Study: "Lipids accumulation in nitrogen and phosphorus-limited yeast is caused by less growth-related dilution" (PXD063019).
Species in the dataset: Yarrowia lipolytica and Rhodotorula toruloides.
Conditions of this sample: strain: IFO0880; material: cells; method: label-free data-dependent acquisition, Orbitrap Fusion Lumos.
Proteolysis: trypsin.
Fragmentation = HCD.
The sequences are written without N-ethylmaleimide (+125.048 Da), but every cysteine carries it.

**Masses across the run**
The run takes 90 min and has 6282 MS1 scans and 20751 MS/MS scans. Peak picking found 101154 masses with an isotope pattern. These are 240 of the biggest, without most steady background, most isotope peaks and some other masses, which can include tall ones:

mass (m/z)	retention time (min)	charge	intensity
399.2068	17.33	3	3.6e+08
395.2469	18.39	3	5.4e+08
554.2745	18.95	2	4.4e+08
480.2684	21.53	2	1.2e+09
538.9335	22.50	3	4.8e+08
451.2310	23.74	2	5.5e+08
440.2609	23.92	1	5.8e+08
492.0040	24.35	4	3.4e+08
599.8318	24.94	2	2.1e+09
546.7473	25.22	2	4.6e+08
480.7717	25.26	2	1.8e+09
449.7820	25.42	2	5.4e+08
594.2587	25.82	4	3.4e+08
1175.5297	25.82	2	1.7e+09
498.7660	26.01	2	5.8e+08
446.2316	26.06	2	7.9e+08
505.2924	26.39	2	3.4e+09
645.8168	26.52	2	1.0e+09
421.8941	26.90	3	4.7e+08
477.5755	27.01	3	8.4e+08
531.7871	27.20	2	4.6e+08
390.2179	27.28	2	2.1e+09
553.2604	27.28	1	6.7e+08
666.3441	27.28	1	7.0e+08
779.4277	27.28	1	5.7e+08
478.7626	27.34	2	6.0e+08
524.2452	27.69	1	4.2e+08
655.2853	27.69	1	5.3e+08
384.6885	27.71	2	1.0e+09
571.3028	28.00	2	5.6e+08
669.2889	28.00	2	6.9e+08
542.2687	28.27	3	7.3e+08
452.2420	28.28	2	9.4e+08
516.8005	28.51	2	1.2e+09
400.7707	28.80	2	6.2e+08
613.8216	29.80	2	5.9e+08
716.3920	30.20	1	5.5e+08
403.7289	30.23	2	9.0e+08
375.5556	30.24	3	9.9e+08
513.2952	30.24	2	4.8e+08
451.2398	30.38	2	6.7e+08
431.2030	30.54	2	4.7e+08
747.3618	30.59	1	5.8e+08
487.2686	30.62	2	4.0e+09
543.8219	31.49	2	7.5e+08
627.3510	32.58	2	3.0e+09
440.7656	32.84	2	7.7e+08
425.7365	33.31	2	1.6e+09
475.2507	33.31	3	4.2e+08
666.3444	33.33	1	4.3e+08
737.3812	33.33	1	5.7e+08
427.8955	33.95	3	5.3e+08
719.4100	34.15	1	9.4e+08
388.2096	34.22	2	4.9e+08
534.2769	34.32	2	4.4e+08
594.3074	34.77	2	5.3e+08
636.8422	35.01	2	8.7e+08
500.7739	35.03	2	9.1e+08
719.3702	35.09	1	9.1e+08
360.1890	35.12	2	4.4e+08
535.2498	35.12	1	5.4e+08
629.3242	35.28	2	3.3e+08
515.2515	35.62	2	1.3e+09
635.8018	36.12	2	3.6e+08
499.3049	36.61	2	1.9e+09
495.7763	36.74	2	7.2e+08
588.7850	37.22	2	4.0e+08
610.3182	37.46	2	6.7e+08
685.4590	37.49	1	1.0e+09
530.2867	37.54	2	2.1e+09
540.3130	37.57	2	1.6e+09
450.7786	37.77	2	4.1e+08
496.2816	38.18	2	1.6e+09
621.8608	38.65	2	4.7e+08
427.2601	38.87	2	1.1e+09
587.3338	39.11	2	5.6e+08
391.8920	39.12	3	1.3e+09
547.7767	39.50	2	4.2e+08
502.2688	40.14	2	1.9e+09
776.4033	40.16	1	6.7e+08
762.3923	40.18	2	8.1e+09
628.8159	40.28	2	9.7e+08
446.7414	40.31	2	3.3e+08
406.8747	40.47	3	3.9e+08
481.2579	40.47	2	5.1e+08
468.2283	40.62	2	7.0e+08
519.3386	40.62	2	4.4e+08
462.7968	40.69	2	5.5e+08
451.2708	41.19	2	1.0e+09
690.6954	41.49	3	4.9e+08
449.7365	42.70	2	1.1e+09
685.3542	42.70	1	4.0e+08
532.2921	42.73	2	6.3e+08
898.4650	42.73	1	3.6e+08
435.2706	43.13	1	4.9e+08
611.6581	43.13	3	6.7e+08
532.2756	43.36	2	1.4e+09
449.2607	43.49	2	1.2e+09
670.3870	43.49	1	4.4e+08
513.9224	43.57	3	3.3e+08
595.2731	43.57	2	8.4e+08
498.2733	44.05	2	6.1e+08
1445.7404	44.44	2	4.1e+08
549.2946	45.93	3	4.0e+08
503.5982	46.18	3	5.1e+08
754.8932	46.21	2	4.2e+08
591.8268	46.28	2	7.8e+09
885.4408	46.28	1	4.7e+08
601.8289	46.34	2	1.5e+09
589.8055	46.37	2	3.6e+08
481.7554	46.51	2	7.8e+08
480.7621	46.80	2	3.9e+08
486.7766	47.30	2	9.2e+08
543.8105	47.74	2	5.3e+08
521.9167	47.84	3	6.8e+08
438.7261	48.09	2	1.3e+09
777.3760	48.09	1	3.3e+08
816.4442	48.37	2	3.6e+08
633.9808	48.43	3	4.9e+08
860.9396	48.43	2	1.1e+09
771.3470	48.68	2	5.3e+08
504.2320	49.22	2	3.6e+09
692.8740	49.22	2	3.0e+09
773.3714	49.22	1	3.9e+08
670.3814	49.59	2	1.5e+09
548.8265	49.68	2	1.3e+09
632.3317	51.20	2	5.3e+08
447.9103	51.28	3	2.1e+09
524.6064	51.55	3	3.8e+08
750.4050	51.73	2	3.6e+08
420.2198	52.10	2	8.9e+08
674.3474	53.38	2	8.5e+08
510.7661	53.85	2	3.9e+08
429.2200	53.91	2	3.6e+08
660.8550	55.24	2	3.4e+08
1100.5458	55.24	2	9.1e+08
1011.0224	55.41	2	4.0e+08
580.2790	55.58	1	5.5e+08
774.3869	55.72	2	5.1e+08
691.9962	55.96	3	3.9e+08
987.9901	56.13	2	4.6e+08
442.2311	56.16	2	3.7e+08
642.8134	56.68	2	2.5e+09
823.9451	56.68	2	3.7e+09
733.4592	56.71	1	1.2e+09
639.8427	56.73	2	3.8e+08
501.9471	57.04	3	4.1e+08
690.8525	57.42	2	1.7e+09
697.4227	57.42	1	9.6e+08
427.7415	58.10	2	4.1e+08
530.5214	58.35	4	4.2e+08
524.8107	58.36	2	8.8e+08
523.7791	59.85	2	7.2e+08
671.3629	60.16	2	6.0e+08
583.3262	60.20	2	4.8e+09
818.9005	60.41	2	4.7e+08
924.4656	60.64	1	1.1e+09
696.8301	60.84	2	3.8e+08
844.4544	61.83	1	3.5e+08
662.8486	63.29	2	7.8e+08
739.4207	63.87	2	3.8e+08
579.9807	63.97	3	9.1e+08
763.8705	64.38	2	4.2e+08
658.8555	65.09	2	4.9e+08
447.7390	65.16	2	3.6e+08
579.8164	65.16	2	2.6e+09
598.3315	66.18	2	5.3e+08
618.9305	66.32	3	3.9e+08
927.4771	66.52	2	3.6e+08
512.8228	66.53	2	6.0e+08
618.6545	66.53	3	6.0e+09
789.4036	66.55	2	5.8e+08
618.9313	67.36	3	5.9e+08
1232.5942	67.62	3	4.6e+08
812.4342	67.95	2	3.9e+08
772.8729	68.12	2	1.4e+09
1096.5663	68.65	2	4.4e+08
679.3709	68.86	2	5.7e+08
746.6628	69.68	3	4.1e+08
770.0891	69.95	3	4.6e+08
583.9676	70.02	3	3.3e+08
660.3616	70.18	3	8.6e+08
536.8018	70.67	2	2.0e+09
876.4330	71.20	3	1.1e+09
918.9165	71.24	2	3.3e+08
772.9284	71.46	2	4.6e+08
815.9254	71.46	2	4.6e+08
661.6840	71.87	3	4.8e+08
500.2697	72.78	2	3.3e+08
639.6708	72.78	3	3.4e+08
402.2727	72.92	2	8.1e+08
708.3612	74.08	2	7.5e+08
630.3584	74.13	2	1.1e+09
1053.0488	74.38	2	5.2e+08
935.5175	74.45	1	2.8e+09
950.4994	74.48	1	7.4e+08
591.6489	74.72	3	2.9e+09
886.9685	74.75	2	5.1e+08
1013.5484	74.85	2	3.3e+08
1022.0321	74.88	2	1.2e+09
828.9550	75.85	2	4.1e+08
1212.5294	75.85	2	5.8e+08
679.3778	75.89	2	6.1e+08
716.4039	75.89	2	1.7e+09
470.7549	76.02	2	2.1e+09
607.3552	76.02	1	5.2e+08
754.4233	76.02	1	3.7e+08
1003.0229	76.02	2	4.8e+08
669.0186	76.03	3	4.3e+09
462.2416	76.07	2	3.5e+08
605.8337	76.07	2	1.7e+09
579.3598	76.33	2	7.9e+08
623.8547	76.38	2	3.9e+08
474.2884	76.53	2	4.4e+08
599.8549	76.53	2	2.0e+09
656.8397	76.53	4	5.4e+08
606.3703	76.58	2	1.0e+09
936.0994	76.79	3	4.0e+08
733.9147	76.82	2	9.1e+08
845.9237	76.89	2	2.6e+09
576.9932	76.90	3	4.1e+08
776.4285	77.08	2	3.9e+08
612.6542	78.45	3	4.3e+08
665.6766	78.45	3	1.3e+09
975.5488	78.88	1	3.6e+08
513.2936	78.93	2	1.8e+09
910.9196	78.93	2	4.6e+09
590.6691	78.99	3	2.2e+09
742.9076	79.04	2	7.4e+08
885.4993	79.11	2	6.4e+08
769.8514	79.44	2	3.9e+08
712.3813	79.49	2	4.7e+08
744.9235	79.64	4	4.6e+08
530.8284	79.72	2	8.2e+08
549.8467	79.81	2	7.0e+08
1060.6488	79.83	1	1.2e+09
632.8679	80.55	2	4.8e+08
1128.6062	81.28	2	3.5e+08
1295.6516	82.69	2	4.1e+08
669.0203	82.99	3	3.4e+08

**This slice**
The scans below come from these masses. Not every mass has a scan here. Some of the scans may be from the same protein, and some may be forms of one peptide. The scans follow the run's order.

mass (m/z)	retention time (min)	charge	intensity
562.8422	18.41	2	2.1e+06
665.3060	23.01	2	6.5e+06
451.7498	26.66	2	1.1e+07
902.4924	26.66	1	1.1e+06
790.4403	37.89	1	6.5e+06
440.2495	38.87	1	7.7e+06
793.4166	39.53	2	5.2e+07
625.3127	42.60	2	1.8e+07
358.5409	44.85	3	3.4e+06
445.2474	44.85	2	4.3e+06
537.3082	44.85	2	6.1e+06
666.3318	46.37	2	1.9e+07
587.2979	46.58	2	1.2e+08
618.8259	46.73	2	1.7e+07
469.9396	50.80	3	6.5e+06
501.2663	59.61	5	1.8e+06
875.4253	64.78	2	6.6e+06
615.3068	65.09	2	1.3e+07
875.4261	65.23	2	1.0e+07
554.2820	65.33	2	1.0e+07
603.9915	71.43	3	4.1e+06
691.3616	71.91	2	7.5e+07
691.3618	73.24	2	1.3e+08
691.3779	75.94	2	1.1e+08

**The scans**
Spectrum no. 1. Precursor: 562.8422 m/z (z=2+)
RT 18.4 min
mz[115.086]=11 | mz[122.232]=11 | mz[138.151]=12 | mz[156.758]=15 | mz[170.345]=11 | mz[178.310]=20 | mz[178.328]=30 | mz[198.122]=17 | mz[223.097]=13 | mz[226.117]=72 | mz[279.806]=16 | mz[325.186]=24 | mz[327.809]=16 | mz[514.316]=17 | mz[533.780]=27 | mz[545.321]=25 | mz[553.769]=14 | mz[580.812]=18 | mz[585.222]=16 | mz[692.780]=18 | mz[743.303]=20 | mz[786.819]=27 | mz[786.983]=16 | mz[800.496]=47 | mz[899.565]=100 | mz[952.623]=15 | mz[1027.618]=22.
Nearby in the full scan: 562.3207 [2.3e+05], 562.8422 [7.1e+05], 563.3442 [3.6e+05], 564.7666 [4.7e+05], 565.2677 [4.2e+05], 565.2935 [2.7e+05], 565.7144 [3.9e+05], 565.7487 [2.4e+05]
Peptide matches: no confident match

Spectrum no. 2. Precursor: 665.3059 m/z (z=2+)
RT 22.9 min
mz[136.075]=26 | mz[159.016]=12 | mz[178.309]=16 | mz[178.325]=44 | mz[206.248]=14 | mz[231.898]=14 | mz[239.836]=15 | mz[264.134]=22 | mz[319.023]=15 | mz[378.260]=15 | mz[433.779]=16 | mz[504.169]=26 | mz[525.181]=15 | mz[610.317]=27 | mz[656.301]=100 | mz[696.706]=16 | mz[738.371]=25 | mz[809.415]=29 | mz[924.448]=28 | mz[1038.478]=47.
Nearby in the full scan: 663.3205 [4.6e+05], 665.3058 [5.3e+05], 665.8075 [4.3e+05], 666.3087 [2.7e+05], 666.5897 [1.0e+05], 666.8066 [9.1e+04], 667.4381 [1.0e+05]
Peptide matches:
* QYNDAQSNYVK, probability 99%
Source protein: histone acetyltransferase (AAT19DRAFT_13098, A0A2T0ADI4)
Fragment ions: 610.317 -> y5, 738.371 -> y6, 809.415 -> y7, 924.448 -> y8, 1038.478 -> y9, 504.169 -> b4-NH3, 264.134 -> a2, 656.301 -> precursor-H2O++, 136.075 -> imm. Y

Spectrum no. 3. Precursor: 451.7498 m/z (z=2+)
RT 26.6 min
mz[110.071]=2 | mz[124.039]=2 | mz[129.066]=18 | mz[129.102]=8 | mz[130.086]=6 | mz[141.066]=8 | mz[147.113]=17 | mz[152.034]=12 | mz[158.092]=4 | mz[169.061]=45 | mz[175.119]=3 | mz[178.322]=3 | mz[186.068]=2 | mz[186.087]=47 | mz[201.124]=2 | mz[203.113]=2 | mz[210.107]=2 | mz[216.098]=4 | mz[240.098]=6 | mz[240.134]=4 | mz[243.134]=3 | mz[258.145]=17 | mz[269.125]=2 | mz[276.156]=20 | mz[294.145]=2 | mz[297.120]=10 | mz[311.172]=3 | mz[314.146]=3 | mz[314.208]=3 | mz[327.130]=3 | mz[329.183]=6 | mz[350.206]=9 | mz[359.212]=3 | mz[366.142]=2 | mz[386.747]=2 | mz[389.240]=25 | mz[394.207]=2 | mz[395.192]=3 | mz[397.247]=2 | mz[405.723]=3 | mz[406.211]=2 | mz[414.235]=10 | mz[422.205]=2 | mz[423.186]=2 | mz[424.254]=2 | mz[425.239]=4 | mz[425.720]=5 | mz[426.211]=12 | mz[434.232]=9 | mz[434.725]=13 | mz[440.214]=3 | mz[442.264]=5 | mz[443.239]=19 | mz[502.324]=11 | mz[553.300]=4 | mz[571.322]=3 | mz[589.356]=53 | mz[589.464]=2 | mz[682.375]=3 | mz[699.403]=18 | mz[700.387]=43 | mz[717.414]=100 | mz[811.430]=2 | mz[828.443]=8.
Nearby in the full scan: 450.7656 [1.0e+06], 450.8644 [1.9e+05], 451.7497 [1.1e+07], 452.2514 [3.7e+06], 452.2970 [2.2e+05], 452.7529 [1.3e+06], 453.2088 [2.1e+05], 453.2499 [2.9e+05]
Peptide matches:
* GQQSLLEK, probability 99%
Source protein: ATP synthase subunit alpha (AAT19DRAFT_16359, A0A2T0A358)
Fragment ions: 147.113 -> y1, 276.156 -> y2, 389.240 -> y3, 502.324 -> y4, 589.356 -> y5, 717.414 -> y6, 359.212 -> y6++, 186.087 -> b2, 314.146 -> b3, 129.102 -> y1-H2O, 130.086 -> y1-NH3, 258.145 -> y2-H2O, 699.403 -> y6-H2O, 700.387 -> y6-NH3, 350.206 -> y6-H2O++, 828.443 -> y7-NH3, 414.235 -> y7-H2O++, 169.061 -> b2-NH3, 297.120 -> b3-NH3, 158.092 -> a2, 443.239 -> precursor-NH3++, 201.124 -> SL internal, 216.098 -> QS internal, 243.134 -> LE internal, 311.172 -> QSL-H2O internal, 314.208 -> SLL internal, 329.183 -> QSL internal, 442.264 -> QSLL internal

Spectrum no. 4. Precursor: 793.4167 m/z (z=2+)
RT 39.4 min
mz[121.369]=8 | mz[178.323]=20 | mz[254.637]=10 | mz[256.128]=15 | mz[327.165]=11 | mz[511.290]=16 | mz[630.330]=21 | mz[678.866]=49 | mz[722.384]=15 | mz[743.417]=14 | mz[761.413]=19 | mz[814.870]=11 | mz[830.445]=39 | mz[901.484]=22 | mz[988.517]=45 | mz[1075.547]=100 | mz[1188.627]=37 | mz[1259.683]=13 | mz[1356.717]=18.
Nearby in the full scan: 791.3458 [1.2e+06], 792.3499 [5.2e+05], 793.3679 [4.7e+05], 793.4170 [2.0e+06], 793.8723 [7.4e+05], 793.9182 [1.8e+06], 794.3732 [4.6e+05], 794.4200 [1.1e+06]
Peptide matches:
* AASPALSSASLAQQQR, probability 99%
Source protein: Uncharacterized protein (FGENESH: predicted gene_5.73, A0A0K3CDJ5)
Fragment ions: 630.330 -> y5, 743.417 -> y6, 830.445 -> y7, 901.484 -> y8, 988.517 -> y9, 1075.547 -> y10, 1188.627 -> y11, 1259.683 -> y12, 1356.717 -> y13, 678.866 -> y13++, 722.384 -> y14++, 327.165 -> b4, 511.290 -> b6, 256.128 -> ASP internal

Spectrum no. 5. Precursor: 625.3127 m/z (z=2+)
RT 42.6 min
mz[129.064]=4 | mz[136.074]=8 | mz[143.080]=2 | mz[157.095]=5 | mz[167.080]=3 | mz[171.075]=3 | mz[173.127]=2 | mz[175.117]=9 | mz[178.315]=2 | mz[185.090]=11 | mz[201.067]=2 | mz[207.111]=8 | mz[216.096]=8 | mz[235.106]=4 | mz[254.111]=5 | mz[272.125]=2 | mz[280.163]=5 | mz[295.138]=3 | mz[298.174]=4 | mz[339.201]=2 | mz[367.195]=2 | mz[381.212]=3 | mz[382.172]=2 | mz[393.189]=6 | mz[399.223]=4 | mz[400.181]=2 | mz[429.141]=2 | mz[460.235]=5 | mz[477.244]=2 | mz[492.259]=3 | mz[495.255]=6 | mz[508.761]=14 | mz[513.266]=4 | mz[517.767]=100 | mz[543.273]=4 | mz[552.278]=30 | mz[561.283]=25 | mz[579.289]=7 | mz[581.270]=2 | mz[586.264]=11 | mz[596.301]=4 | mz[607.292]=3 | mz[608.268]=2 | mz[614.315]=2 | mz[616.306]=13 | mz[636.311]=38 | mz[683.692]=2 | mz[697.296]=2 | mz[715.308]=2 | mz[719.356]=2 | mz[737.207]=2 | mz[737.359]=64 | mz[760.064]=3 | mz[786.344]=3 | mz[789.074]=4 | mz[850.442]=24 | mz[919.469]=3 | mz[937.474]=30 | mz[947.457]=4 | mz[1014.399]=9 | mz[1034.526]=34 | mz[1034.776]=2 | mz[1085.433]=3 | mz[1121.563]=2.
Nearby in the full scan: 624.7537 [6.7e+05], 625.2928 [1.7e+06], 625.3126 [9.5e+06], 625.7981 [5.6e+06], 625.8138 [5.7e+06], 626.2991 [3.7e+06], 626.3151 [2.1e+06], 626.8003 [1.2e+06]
Peptide matches:
* GASPSLTGSVSMR, probability 99%
Source protein: Uncharacterized protein (FGENESH: predicted gene_5.73, A0A0K3CDJ5)
Fragment ions: 175.117 -> y1, 393.189 -> y3, 492.259 -> y4, 579.289 -> y5, 636.311 -> y6, 737.359 -> y7, 850.442 -> y8, 937.474 -> y9, 1034.526 -> y10, 517.767 -> y10++, 1121.563 -> y11, 561.283 -> y11++, 129.064 -> b2, 216.096 -> b3, 400.181 -> b5, 513.266 -> b6, 614.315 -> b7, 719.356 -> y7-H2O, 919.469 -> y9-H2O, 460.235 -> y9-H2O++, 508.761 -> y10-H2O++, 552.278 -> y11-H2O++, 295.138 -> b4-H2O, 382.172 -> b5-H2O, 495.255 -> b6-H2O, 596.301 -> b7-H2O, 616.306 -> precursor-H2O++, 157.095 -> SP-CO internal, 167.080 -> SP-H2O internal, 185.090 -> SP internal, 254.111 -> SPS-H2O internal, 272.125 -> SPS internal, 280.163 -> PSL-H2O internal, 298.174 -> PSL internal, 399.223 -> PSLT internal, 543.273 -> PSLTGS internal

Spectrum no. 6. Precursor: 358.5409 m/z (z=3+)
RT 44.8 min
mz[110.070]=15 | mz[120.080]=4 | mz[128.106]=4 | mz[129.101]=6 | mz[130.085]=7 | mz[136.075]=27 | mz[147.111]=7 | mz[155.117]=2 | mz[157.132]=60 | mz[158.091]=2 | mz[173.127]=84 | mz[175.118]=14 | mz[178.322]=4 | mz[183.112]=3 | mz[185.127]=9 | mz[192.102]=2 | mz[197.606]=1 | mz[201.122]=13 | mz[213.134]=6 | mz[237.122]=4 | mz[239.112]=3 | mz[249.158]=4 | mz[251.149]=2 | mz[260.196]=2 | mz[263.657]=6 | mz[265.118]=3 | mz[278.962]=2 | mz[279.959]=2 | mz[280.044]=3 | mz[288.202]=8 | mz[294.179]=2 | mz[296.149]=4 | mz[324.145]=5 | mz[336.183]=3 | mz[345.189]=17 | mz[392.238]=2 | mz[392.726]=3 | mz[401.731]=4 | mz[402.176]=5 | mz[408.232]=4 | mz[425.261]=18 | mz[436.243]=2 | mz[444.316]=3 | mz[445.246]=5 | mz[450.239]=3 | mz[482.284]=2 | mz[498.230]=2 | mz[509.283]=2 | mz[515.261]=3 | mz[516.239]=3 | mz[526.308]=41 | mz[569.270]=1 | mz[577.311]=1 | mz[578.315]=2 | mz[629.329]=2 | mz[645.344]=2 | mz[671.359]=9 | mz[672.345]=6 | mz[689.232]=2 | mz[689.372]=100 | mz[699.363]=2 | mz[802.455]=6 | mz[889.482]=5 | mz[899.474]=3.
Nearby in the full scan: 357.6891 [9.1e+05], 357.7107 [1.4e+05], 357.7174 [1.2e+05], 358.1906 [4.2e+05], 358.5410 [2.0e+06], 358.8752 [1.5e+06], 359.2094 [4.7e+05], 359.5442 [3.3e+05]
Peptide matches:
* ALSIYTHLR, probability 99%
Source protein: Kynurenine 3-monooxygenase (FGENESH: predicted gene_1.803, A0A0K3C8J6)
Fragment ions: 175.118 -> y1, 288.202 -> y2, 425.261 -> y3, 213.134 -> y3++, 526.308 -> y4, 263.657 -> y4++, 689.372 -> y5, 345.189 -> y5++, 802.455 -> y6, 401.731 -> y6++, 889.482 -> y7, 445.246 -> y7++, 185.127 -> b2, 158.091 -> y1-NH3, 408.232 -> y3-NH3, 509.283 -> y4-NH3, 671.359 -> y5-H2O, 672.345 -> y5-NH3, 336.183 -> y5-H2O++, 392.726 -> y6-H2O++, 436.243 -> y7-H2O++, 157.132 -> a2, 173.127 -> LS-CO internal, 183.112 -> LS-H2O internal, 201.122 -> LS internal, 237.122 -> YT-CO internal, 239.112 -> TH internal, 251.149 -> HL internal, 265.118 -> YT internal, 402.176 -> YTH internal, 515.261 -> IYTH internal, 110.070 -> imm. H, 136.075 -> imm. Y

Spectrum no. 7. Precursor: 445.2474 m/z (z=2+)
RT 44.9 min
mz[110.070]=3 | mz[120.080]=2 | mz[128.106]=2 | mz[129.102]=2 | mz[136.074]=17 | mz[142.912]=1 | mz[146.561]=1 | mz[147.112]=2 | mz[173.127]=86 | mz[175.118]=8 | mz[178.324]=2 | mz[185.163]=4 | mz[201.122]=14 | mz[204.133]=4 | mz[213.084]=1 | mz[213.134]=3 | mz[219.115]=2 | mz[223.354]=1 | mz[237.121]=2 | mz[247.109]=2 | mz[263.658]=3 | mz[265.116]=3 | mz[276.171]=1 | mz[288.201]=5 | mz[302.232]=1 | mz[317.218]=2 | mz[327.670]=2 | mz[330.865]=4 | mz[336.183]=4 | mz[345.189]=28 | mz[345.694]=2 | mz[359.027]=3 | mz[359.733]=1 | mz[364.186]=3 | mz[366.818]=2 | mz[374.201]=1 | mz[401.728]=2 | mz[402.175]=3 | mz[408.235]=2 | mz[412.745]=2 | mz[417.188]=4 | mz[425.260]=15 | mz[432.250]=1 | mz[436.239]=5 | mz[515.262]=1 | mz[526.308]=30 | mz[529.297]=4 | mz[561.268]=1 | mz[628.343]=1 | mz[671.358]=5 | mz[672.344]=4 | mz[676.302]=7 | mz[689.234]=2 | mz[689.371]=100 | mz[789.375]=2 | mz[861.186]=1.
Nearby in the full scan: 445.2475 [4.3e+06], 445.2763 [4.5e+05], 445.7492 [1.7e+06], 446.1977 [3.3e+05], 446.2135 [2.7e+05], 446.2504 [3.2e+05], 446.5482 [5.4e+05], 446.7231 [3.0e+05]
Compared with scan 6, this peptide measures about 184.12 Da lighter. The two peak together, so the shorter may have broken off the longer in the ion source. The peaks in common include scan 6's y1, y2, y3, y4, y4++, y5, y5++ and y6++.
Peptide matches:
* SIYTHLR, probability 99%
Source protein: Kynurenine 3-monooxygenase (FGENESH: predicted gene_1.803, A0A0K3C8J6)
Fragment ions: 175.118 -> y1, 288.201 -> y2, 425.260 -> y3, 526.308 -> y4, 263.658 -> y4++, 689.371 -> y5, 345.189 -> y5++, 401.728 -> y6++, 201.122 -> b2, 364.186 -> b3, 408.235 -> y3-NH3, 671.358 -> y5-H2O, 672.344 -> y5-NH3, 336.183 -> y5-H2O++, 173.127 -> a2, 436.239 -> precursor-H2O++, 237.121 -> YT-CO internal, 247.109 -> YT-H2O internal, 265.116 -> YT internal, 402.175 -> YTH internal, 515.262 -> IYTH internal, 110.070 -> imm. H, 136.074 -> imm. Y

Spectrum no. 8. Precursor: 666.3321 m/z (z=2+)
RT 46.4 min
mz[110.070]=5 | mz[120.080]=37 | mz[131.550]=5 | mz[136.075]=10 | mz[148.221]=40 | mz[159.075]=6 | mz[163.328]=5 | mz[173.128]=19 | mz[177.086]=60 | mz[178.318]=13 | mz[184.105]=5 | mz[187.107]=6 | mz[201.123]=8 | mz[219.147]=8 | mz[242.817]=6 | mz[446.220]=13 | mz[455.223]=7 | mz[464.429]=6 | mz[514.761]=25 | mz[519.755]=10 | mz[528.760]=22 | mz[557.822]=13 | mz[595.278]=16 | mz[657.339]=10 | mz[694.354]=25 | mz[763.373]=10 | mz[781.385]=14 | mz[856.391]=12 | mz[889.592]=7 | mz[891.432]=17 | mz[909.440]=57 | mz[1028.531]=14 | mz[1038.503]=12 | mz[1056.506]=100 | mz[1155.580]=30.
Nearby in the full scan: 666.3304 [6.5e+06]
Peptide matches:
* TVQEHVSQFVSA, probability 99%
Source protein: ATP synthase subunit alpha (AAT19DRAFT_16359, A0A2T0A358)
Fragment ions: 177.086 -> y2, 201.123 -> b2, 595.278 -> b5, 694.354 -> b6, 781.385 -> b7, 909.440 -> b8, 455.223 -> b8++, 1056.506 -> b9, 528.760 -> b9++, 1155.580 -> b10, 159.075 -> y2-H2O, 763.373 -> b7-H2O, 891.432 -> b8-H2O, 446.220 -> b8-H2O++, 1038.503 -> b9-H2O, 519.755 -> b9-H2O++, 173.128 -> a2, 657.339 -> precursor-H2O++, 187.107 -> VS internal, 110.070 -> imm. H, 120.080 -> imm. F

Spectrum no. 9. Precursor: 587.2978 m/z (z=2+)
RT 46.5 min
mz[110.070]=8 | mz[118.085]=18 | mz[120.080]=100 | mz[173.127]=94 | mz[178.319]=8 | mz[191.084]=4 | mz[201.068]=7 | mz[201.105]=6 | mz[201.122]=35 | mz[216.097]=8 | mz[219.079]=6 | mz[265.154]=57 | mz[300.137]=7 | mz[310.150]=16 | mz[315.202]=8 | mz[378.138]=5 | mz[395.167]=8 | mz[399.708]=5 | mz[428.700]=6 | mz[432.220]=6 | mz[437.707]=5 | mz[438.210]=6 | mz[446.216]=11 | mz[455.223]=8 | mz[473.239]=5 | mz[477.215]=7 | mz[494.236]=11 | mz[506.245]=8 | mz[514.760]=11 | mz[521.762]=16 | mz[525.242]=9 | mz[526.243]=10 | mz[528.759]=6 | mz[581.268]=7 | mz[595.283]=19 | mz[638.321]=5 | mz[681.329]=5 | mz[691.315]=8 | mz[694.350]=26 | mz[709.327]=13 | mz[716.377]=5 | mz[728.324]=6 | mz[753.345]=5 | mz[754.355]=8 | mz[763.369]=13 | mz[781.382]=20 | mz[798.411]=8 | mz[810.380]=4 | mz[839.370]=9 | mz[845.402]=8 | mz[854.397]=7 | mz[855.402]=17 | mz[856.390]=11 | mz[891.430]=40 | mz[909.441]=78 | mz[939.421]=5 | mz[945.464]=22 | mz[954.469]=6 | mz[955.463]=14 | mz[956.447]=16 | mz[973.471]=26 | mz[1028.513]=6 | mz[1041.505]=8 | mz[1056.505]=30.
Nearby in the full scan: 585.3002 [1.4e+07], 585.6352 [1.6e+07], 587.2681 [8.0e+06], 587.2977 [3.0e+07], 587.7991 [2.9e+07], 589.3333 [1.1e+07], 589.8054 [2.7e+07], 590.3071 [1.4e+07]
Against scan 8, this peptide measures about 158.07 Da lighter. Shared peaks include scan 8's b2, b5, b6, b7, b8, b8++, b9 and b9++.
Peptide matches:
* TVQEHVSQFV, probability 99%
Source protein: ATP synthase subunit alpha (AAT19DRAFT_16359, A0A2T0A358)
Fragment ions: 118.085 -> y1, 265.154 -> y2, 716.377 -> y6, 845.402 -> y7, 973.471 -> y8, 201.122 -> b2, 595.283 -> b5, 694.350 -> b6, 781.382 -> b7, 909.441 -> b8, 455.223 -> b8++, 1056.505 -> b9, 528.759 -> b9++, 955.463 -> y8-H2O, 956.447 -> y8-NH3, 763.369 -> b7-H2O, 891.430 -> b8-H2O, 446.216 -> b8-H2O++, 173.127 -> a2, 1028.513 -> a9, 216.097 -> SQ internal, 395.167 -> QEH internal, 494.236 -> VQEH internal, 110.070 -> imm. H, 120.080 -> imm. F

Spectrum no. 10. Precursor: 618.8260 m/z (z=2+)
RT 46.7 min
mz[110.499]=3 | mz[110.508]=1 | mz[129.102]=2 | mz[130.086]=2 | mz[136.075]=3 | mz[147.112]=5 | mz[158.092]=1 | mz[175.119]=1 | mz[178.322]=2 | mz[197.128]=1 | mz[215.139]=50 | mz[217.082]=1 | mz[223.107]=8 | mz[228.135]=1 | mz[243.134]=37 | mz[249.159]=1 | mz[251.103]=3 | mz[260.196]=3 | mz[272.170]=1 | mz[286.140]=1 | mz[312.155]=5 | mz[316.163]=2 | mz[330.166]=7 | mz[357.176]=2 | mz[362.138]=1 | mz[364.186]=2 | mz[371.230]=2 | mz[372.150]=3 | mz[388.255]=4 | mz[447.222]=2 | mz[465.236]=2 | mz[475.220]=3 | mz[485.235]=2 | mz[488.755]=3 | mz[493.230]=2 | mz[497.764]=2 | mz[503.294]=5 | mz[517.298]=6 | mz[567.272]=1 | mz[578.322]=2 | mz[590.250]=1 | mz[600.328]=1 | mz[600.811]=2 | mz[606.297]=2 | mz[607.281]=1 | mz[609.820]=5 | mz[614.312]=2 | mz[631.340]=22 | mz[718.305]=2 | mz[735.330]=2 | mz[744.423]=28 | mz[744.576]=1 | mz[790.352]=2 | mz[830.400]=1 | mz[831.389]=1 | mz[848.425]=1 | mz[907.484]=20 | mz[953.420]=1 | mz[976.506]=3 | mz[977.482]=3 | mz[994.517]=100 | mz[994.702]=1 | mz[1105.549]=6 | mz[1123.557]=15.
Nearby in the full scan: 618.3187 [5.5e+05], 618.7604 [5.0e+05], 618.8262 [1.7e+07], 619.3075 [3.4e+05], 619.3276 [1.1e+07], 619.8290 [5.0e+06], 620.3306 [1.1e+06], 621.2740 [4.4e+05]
Peptide matches:
* LESYLNEQIK, probability 99%
Source protein: histone acetyltransferase (AAT19DRAFT_13098, A0A2T0ADI4)
Fragment ions: 147.112 -> y1, 260.196 -> y2, 388.255 -> y3, 517.298 -> y4, 631.340 -> y5, 744.423 -> y6, 907.484 -> y7, 994.517 -> y8, 497.764 -> y8++, 1123.557 -> y9, 243.134 -> b2, 330.166 -> b3, 493.230 -> b4, 129.102 -> y1-H2O, 130.086 -> y1-NH3, 371.230 -> y3-NH3, 614.312 -> y5-NH3, 976.506 -> y8-H2O, 488.755 -> y8-H2O++, 1105.549 -> y9-H2O, 312.155 -> b3-H2O, 475.220 -> b4-H2O, 831.389 -> b7-H2O, 215.139 -> a2, 465.236 -> a4, 609.820 -> precursor-H2O++, 217.082 -> ES internal, 223.107 -> SY-CO internal, 228.135 -> LN internal, 251.103 -> SY internal, 357.176 -> LNE internal, 364.186 -> SYL internal, 372.150 -> NEQ internal, 485.235 -> LNEQ internal, 136.075 -> imm. Y

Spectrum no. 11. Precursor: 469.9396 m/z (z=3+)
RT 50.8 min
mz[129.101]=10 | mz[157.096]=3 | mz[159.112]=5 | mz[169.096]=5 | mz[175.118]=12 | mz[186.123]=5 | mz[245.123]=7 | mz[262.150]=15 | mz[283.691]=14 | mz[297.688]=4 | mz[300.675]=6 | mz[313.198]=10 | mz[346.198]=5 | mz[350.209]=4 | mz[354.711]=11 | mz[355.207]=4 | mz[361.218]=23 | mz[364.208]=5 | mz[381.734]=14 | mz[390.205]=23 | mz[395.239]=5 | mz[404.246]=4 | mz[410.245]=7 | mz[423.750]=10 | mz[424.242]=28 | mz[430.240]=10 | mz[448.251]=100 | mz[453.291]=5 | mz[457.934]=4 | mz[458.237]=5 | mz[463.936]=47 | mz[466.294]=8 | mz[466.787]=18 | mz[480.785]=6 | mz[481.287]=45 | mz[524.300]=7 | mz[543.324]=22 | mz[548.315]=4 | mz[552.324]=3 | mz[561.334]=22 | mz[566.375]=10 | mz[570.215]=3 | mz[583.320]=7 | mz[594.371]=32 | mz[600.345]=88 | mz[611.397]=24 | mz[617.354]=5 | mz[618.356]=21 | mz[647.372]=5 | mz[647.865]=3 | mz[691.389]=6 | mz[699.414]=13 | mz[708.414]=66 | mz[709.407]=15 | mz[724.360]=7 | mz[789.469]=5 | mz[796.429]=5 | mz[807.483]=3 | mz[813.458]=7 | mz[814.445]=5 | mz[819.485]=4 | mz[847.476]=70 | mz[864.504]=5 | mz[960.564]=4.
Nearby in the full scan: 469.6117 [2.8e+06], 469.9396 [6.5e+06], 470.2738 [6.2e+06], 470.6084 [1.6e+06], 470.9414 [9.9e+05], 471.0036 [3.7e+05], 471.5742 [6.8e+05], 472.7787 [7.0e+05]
Peptide matches: no confident match

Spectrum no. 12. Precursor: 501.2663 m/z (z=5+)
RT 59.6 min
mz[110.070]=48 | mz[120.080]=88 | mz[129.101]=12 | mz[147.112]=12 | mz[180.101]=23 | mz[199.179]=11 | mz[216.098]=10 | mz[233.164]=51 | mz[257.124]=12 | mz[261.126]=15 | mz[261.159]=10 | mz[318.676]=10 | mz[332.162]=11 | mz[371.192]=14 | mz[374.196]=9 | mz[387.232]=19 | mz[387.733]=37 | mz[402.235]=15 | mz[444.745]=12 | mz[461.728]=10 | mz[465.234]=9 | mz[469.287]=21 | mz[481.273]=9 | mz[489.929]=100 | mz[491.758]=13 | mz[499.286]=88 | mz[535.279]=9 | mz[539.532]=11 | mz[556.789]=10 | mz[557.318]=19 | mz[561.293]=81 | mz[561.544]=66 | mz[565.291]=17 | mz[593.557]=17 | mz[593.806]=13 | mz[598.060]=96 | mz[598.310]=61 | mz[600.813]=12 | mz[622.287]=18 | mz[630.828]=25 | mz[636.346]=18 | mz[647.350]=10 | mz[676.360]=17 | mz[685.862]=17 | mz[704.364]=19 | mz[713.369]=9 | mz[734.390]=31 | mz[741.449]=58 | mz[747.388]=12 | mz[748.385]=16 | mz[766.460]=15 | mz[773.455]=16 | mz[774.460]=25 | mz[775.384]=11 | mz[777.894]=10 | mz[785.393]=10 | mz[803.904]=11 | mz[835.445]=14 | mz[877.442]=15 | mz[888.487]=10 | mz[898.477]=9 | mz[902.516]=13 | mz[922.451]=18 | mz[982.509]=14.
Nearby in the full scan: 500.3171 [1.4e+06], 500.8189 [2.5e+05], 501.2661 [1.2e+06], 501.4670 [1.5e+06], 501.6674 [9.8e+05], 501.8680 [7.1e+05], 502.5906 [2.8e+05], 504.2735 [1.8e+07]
Peptide matches:
* LFSQSHVVHPGLAFFAQHPPGTK, probability 99%
Source protein: histone acetyltransferase (AAT19DRAFT_13098, A0A2T0ADI4)
Fragment ions: 147.112 -> y1, 402.235 -> y4, 499.286 -> y5, 636.346 -> y6, 318.676 -> y6++, 835.445 -> y8, 982.509 -> y9, 491.758 -> y9++, 565.291 -> y10++, 600.813 -> y11++, 685.862 -> y13++, 734.390 -> y14++, 489.929 -> y14+++, 647.350 -> y18+++, 676.360 -> y19+++, 261.159 -> b2, 898.477 -> b8, 129.101 -> y1-H2O, 481.273 -> y5-H2O, 374.196 -> y7-NH3++, 233.164 -> a2, 216.098 -> SQ internal, 110.070 -> imm. H, 120.080 -> imm. F

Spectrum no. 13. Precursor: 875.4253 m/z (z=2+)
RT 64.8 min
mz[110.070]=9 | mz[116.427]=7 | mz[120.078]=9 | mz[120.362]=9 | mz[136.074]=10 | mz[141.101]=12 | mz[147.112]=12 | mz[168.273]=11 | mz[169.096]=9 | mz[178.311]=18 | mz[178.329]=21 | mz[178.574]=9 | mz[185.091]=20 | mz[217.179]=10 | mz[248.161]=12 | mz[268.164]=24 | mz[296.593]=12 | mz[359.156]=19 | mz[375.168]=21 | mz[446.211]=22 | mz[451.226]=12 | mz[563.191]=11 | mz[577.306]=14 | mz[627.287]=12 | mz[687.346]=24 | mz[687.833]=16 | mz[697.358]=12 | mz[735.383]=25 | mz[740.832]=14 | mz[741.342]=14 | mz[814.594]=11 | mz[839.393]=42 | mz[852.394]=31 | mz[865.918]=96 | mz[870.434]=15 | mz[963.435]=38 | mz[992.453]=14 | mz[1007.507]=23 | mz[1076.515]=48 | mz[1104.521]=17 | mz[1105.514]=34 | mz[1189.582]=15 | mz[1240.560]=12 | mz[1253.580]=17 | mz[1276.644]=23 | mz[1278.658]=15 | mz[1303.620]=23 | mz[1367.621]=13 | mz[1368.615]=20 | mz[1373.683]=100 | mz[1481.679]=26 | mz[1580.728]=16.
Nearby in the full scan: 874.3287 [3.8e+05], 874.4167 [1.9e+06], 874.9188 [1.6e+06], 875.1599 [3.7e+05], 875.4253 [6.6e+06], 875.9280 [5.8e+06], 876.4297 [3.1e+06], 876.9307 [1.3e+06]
Peptide matches:
* SSTTPSILCGTPYAAR, probability 90%
Source protein: Uncharacterized protein (FGENESH: predicted gene_5.73, A0A0K3CDJ5)
Fragment ions: 577.306 -> y5, 735.383 -> y7, 963.435 -> y8, 1076.515 -> y9, 1189.582 -> y10, 1276.644 -> y11, 1373.683 -> y12, 687.346 -> y12++, 359.156 -> b4-H2O, 136.074 -> imm. Y

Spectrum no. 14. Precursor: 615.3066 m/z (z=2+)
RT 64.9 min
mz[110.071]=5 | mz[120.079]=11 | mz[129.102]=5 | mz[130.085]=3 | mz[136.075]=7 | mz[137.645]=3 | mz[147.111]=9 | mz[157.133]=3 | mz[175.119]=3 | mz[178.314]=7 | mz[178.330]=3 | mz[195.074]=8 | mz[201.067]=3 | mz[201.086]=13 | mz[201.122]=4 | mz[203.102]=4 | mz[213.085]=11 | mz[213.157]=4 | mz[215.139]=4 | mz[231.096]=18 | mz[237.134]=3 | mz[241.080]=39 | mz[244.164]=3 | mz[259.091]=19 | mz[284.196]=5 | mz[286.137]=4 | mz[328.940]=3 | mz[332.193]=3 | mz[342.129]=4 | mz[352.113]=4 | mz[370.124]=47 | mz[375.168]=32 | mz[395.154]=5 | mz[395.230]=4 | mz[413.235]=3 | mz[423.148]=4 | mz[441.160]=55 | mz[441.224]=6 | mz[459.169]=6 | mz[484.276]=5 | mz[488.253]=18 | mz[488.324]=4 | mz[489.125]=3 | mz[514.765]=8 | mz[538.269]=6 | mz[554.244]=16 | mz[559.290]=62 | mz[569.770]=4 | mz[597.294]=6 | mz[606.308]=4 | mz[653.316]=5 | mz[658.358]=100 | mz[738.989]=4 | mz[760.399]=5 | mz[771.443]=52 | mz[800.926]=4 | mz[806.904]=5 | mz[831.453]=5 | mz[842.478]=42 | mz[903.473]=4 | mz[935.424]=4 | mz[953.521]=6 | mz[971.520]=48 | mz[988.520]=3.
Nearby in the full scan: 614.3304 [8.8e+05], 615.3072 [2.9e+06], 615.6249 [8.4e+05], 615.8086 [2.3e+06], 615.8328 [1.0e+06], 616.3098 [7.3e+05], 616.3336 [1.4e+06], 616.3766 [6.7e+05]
Peptide matches:
* EEEAIVALCK, probability 99%
Source protein: COX assembly mitochondrial protein (FGENESH: predicted gene_5.309, A0A0K3CDC7)
Fragment ions: 147.111 -> y1, 375.168 -> y2, 488.253 -> y3, 559.290 -> y4, 658.358 -> y5, 771.443 -> y6, 842.478 -> y7, 971.520 -> y8, 259.091 -> b2, 459.169 -> b4, 129.102 -> y1-H2O, 130.085 -> y1-NH3, 241.080 -> b2-H2O, 370.124 -> b3-H2O, 441.160 -> b4-H2O, 554.244 -> b5-H2O, 653.316 -> b6-H2O, 231.096 -> a2, 201.086 -> EA internal, 284.196 -> AIV internal, 413.235 -> EAIV internal

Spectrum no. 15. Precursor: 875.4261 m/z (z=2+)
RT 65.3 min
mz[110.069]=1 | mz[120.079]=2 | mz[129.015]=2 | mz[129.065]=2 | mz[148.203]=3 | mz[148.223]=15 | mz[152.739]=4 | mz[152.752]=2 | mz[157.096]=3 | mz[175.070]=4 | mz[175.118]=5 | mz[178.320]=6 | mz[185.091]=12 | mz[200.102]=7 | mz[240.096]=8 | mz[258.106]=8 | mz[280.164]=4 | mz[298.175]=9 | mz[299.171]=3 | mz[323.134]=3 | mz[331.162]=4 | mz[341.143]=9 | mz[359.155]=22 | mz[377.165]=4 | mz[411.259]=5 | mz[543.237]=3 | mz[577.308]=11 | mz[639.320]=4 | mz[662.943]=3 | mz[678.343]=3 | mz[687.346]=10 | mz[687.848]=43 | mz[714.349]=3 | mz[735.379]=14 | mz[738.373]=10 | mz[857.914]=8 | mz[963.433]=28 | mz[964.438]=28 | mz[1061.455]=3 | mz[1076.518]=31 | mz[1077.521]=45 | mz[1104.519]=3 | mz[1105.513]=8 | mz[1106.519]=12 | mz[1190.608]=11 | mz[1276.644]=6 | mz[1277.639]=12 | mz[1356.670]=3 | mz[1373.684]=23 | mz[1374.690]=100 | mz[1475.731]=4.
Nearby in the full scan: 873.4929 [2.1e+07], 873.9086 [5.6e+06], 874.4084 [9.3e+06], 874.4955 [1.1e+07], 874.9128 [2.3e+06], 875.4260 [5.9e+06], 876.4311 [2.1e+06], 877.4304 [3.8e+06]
Same precursor as scan 13. The peaks in common include scan 13's y5, y7, y8, y9, y11, y12 and y12++.
Peptide matches:
* SSTTPSILCGTPYAAR, probability 99%
Source protein: Uncharacterized protein (FGENESH: predicted gene_5.73, A0A0K3CDJ5)
Fragment ions: 175.118 -> y1, 577.308 -> y5, 735.379 -> y7, 963.433 -> y8, 1076.518 -> y9, 1276.644 -> y11, 1373.684 -> y12, 687.346 -> y12++, 175.070 -> b2, 377.165 -> b4, 1356.670 -> y12-NH3, 678.343 -> y12-H2O++, 258.106 -> b3-H2O, 359.155 -> b4-H2O, 543.237 -> b6-H2O, 280.164 -> PSI-H2O internal, 298.175 -> PSI internal, 411.259 -> PSIL internal, 639.320 -> PSILC internal, 964.438 -> y8 13C

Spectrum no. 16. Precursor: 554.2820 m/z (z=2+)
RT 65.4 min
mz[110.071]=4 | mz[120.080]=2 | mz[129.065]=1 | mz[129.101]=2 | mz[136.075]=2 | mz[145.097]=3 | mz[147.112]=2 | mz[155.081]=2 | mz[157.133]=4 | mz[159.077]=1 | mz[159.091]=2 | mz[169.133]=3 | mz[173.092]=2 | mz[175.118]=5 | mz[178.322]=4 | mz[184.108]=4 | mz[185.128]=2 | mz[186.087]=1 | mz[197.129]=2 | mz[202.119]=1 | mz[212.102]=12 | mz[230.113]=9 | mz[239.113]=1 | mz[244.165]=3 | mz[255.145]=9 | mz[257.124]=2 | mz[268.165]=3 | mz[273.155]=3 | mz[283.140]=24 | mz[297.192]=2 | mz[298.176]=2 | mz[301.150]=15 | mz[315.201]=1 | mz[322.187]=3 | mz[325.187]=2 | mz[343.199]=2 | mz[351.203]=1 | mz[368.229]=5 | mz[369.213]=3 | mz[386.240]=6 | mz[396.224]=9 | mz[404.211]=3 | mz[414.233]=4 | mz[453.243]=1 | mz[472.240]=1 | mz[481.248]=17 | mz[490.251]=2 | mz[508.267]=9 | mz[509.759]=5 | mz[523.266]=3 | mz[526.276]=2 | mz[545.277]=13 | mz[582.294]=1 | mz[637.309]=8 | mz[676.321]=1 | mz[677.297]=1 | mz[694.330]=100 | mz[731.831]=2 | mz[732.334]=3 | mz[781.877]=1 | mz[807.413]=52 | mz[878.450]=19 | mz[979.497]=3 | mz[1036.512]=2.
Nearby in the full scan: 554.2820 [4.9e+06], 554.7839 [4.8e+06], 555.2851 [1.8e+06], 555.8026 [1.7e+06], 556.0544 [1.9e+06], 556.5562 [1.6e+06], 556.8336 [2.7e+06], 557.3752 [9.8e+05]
Peptide matches:
* AGTAIGEWFR, probability 99%
Source protein: ATP synthase subunit alpha (AAT19DRAFT_16359, A0A2T0A358)
Fragment ions: 175.118 -> y1, 322.187 -> y2, 508.267 -> y3, 637.309 -> y4, 694.330 -> y5, 807.413 -> y6, 404.211 -> y6++, 878.450 -> y7, 979.497 -> y8, 490.251 -> y8++, 1036.512 -> y9, 129.065 -> b2, 230.113 -> b3, 301.150 -> b4, 414.233 -> b5, 676.321 -> y5-H2O, 677.297 -> y5-NH3, 481.248 -> y8-H2O++, 509.759 -> y9-H2O++, 212.102 -> b3-H2O, 283.140 -> b4-H2O, 396.224 -> b5-H2O, 453.243 -> b6-H2O, 202.119 -> a3, 273.155 -> a4, 386.240 -> a5, 545.277 -> precursor-H2O++, 145.097 -> TA-CO internal, 155.081 -> TA-H2O internal, 157.133 -> AI-CO internal, 159.077 -> GT internal, 173.092 -> TA internal, 185.128 -> AI internal, 343.199 -> GTAI internal, 120.080 -> imm. F, 159.091 -> imm. W

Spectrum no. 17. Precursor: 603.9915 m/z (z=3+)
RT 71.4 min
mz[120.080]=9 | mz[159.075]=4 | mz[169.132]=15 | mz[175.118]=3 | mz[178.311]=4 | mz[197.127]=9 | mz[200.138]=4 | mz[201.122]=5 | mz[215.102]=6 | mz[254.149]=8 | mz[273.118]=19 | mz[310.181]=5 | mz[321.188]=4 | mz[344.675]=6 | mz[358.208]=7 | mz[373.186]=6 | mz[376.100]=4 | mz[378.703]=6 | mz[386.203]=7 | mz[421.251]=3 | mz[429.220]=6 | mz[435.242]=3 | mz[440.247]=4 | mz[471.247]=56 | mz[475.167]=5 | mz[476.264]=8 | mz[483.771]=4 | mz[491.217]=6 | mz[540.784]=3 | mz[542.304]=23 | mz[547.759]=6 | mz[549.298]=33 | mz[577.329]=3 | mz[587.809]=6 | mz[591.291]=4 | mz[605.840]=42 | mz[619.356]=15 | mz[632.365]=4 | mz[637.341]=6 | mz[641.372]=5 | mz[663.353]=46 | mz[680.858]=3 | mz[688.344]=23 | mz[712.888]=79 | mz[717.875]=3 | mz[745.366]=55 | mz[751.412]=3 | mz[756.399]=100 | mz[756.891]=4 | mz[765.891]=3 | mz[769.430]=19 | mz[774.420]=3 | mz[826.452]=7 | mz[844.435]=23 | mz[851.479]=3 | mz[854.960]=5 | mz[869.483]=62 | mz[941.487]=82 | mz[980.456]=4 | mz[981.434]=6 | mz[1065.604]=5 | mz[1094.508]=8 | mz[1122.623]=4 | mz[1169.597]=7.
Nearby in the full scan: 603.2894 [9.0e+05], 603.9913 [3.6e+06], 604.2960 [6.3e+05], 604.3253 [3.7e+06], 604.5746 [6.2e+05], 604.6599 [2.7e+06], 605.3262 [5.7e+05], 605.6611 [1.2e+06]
Peptide matches:
* RTGNIVDIPVGPDMLGR, probability 99%
Source protein: ATP synthase subunit alpha (AAT19DRAFT_16359, A0A2T0A358)
Fragment ions: 175.118 -> y1, 476.264 -> y4, 591.291 -> y5, 688.344 -> y6, 344.675 -> y6++, 745.366 -> y7, 373.186 -> y7++, 844.435 -> y8, 941.487 -> y9, 471.247 -> y9++, 1169.597 -> y11, 429.220 -> b4, 542.304 -> b5, 641.372 -> b6, 321.188 -> b6++, 756.399 -> b7, 378.703 -> b7++, 869.483 -> b8, 435.242 -> b8++, 483.771 -> b9++, 1065.604 -> b10, 1122.623 -> b11, 851.479 -> b8-H2O, 159.075 -> TG internal, 169.132 -> PV-CO internal, 197.127 -> PV internal, 215.102 -> VD internal, 254.149 -> PVG internal, 273.118 -> TGN internal, 386.203 -> TGNI internal

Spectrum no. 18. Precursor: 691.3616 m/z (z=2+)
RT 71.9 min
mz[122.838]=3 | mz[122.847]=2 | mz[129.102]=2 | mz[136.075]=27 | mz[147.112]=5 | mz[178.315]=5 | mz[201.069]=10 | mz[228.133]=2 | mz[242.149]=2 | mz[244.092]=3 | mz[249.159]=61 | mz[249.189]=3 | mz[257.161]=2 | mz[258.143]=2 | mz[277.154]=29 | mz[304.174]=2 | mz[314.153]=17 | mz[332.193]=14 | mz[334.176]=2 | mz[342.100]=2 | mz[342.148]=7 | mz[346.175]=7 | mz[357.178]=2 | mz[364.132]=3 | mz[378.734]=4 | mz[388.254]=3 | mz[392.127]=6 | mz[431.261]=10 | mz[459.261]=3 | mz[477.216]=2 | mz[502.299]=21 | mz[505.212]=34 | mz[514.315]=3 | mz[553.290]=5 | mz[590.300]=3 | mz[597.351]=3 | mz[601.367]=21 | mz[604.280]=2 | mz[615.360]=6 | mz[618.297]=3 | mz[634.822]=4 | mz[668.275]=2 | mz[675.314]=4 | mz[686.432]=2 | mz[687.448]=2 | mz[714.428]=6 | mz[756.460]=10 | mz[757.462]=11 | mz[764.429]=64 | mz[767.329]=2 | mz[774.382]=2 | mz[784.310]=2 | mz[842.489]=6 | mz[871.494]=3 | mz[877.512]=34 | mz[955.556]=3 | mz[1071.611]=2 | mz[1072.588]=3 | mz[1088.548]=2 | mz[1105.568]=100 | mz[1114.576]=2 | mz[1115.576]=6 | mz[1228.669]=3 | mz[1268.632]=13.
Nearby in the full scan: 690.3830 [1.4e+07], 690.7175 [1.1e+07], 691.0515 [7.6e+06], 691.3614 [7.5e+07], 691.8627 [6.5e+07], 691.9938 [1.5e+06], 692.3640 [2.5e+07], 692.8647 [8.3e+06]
Peptide matches:
* LYCIYVAVGQK, probability 99%
Source protein: ATP synthase subunit alpha (AAT19DRAFT_16359, A0A2T0A358)
Fragment ions: 147.112 -> y1, 332.193 -> y3, 431.261 -> y4, 502.299 -> y5, 601.367 -> y6, 764.429 -> y7, 877.512 -> y8, 1105.568 -> y9, 553.290 -> y9++, 1268.632 -> y10, 634.822 -> y10++, 277.154 -> b2, 505.212 -> b3, 618.297 -> b4, 129.102 -> y1-H2O, 257.161 -> y2-H2O, 258.143 -> y2-NH3, 1088.548 -> y9-NH3, 249.159 -> a2, 477.216 -> a3, 590.300 -> a4, 228.133 -> AVG internal, 314.153 -> CI-CO internal, 334.176 -> YVA internal, 342.148 -> CI internal, 364.132 -> YC-CO internal, 392.127 -> YC internal, 604.280 -> CIYV internal, 668.275 -> YCIY internal, 136.075 -> imm. Y
Probable co-eluting peptide: RFPLTVQLDQDPATVGALK, 3+, precursor 690.38. Ions: 304.174 -> b2, 388.254 -> y4, 514.315 -> b4, 615.360 -> b5, 714.428 -> b6, 756.460 -> y8, 842.489 -> b7, 1114.576 -> y11

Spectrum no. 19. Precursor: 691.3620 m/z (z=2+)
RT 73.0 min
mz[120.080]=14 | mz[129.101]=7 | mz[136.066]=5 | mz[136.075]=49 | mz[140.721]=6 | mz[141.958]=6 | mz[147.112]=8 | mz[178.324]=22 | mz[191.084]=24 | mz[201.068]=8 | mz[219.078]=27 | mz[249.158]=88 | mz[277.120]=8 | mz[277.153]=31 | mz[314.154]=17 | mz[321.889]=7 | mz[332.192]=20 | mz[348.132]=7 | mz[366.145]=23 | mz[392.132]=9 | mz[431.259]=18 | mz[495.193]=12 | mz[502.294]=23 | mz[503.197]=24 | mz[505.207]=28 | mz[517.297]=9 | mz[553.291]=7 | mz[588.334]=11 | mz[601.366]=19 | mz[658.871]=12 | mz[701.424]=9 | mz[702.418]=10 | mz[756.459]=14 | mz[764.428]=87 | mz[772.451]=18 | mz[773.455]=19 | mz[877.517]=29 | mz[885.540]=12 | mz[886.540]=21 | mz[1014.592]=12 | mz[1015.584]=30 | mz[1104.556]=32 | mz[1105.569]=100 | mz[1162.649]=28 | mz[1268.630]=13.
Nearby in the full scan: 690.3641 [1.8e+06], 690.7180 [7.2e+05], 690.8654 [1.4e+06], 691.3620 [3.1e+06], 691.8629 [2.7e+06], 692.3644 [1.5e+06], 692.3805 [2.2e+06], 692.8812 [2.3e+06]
The same precursor as scan 18. Recurring here: that scan's y4, y5, y6, y7, y8, y9, y9++ and y10.
Peptide matches:
* LYCIYVAVGQK, probability 99%
Source protein: ATP synthase subunit alpha (AAT19DRAFT_16359, A0A2T0A358)
Fragment ions: 147.112 -> y1, 332.192 -> y3, 431.259 -> y4, 502.294 -> y5, 601.366 -> y6, 764.428 -> y7, 877.517 -> y8, 1105.569 -> y9, 553.291 -> y9++, 1268.630 -> y10, 277.153 -> b2, 505.207 -> b3, 129.101 -> y1-H2O, 249.158 -> a2, 136.075 -> imm. Y
Probable co-eluting peptide: M(ox)AFEIALAAAEVK, 2+, precursor 690.36. Ions: 219.078 -> b2, 366.145 -> b3, 495.193 -> b4, 517.297 -> y5, 588.334 -> y6, 772.451 -> y8, 885.540 -> y9

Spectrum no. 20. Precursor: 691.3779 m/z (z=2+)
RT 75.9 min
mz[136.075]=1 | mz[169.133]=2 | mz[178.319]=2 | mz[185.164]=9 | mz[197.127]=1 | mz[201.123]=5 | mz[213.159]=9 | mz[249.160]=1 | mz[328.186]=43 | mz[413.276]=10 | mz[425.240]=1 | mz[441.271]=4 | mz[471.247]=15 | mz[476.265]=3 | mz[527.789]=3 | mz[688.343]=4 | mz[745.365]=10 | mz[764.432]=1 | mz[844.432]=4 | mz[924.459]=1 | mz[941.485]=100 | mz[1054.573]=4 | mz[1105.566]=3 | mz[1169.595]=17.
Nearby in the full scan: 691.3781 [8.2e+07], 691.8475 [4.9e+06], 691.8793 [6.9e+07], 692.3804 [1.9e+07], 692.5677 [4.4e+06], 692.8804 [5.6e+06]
Relative to scan 17, this peptide measures about 428.21 Da lighter. The peaks in common include that scan's y4, y6, y7, y8, y9, y9++ and y11. Shifted by that mass: scan 17's b6 to 213.159 (b2 here), b7 to 328.186 (b3 here), b8 to 441.271 (b4 here).
Peptide matches:
* IVDIPVGPDMLGR, probability 99%
Source protein: ATP synthase subunit alpha (AAT19DRAFT_16359, A0A2T0A358)
Fragment ions: 476.265 -> y4, 688.343 -> y6, 745.365 -> y7, 844.432 -> y8, 941.485 -> y9, 471.247 -> y9++, 1054.573 -> y10, 527.789 -> y10++, 1169.595 -> y11, 213.159 -> b2, 328.186 -> b3, 441.271 -> b4, 924.459 -> y9-NH3, 185.164 -> a2, 413.276 -> a4, 169.133 -> PV-CO internal, 197.127 -> PV internal, 425.240 -> VDIP internal

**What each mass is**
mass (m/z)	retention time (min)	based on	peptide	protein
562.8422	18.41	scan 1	no label	-
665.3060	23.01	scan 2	QYNDAQSNYVK	histone acetyltransferase (A0A2T0ADI4)
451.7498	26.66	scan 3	GQQSLLEK	ATP synthase subunit alpha (A0A2T0A358)
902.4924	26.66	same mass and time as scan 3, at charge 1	GQQSLLEK	ATP synthase subunit alpha (A0A2T0A358)
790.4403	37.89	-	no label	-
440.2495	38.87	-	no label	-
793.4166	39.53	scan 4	AASPALSSASLAQQQR	Uncharacterized protein (A0A0K3CDJ5)
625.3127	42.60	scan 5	GASPSLTGSVSMR	Uncharacterized protein (A0A0K3CDJ5)
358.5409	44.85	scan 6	ALSIYTHLR	Kynurenine 3-monooxygenase (A0A0K3C8J6)
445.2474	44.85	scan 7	SIYTHLR	Kynurenine 3-monooxygenase (A0A0K3C8J6)
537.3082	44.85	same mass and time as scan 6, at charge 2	ALSIYTHLR	Kynurenine 3-monooxygenase (A0A0K3C8J6)
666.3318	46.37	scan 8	TVQEHVSQFVSA	ATP synthase subunit alpha (A0A2T0A358)
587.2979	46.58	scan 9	TVQEHVSQFV	ATP synthase subunit alpha (A0A2T0A358)
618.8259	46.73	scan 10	LESYLNEQIK	histone acetyltransferase (A0A2T0ADI4)
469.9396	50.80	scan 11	no label	-
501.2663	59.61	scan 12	LFSQSHVVHPGLAFFAQHPPGTK	histone acetyltransferase (A0A2T0ADI4)
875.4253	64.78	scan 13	SSTTPSILCGTPYAAR	Uncharacterized protein (A0A0K3CDJ5)
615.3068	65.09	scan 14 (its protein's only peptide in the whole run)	EEEAIVALCK	COX assembly mitochondrial protein (A0A0K3CDC7) (rests on one peptide)
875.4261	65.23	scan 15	SSTTPSILCGTPYAAR	Uncharacterized protein (A0A0K3CDJ5)
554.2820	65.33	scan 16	AGTAIGEWFR	ATP synthase subunit alpha (A0A2T0A358)
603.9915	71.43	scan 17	RTGNIVDIPVGPDMLGR	ATP synthase subunit alpha (A0A2T0A358)
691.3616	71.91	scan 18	LYCIYVAVGQK	ATP synthase subunit alpha (A0A2T0A358)
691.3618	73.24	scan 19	LYCIYVAVGQK	ATP synthase subunit alpha (A0A2T0A358)
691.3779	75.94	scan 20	IVDIPVGPDMLGR	ATP synthase subunit alpha (A0A2T0A358)

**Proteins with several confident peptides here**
- Scans 2, 10 and 12: 3 peptides of histone acetyltransferase (AAT19DRAFT_13098, A0A2T0ADI4). These scans cover residues 428-450, 553-563 and 568-577 of its 582 residues.
- Scans 3, 8, 9, 16, 17, 18, 19 and 20: 7 peptides of ATP synthase subunit alpha (AAT19DRAFT_16359, A0A2T0A358). These scans cover residues 116-132, 225-235, 275-284, 500-507 and 524-535 of its 535 residues.
- Scans 4, 5, 13 and 15: 3 peptides of Uncharacterized protein (FGENESH: predicted gene_5.73, A0A0K3CDJ5). These scans cover residues 226-241, 337-349 and 492-507 of its 1440 residues.
- Scans 6 and 7: 2 peptides of Kynurenine 3-monooxygenase (FGENESH: predicted gene_1.803, A0A0K3C8J6). These scans cover residues 408-416 of its 540 residues.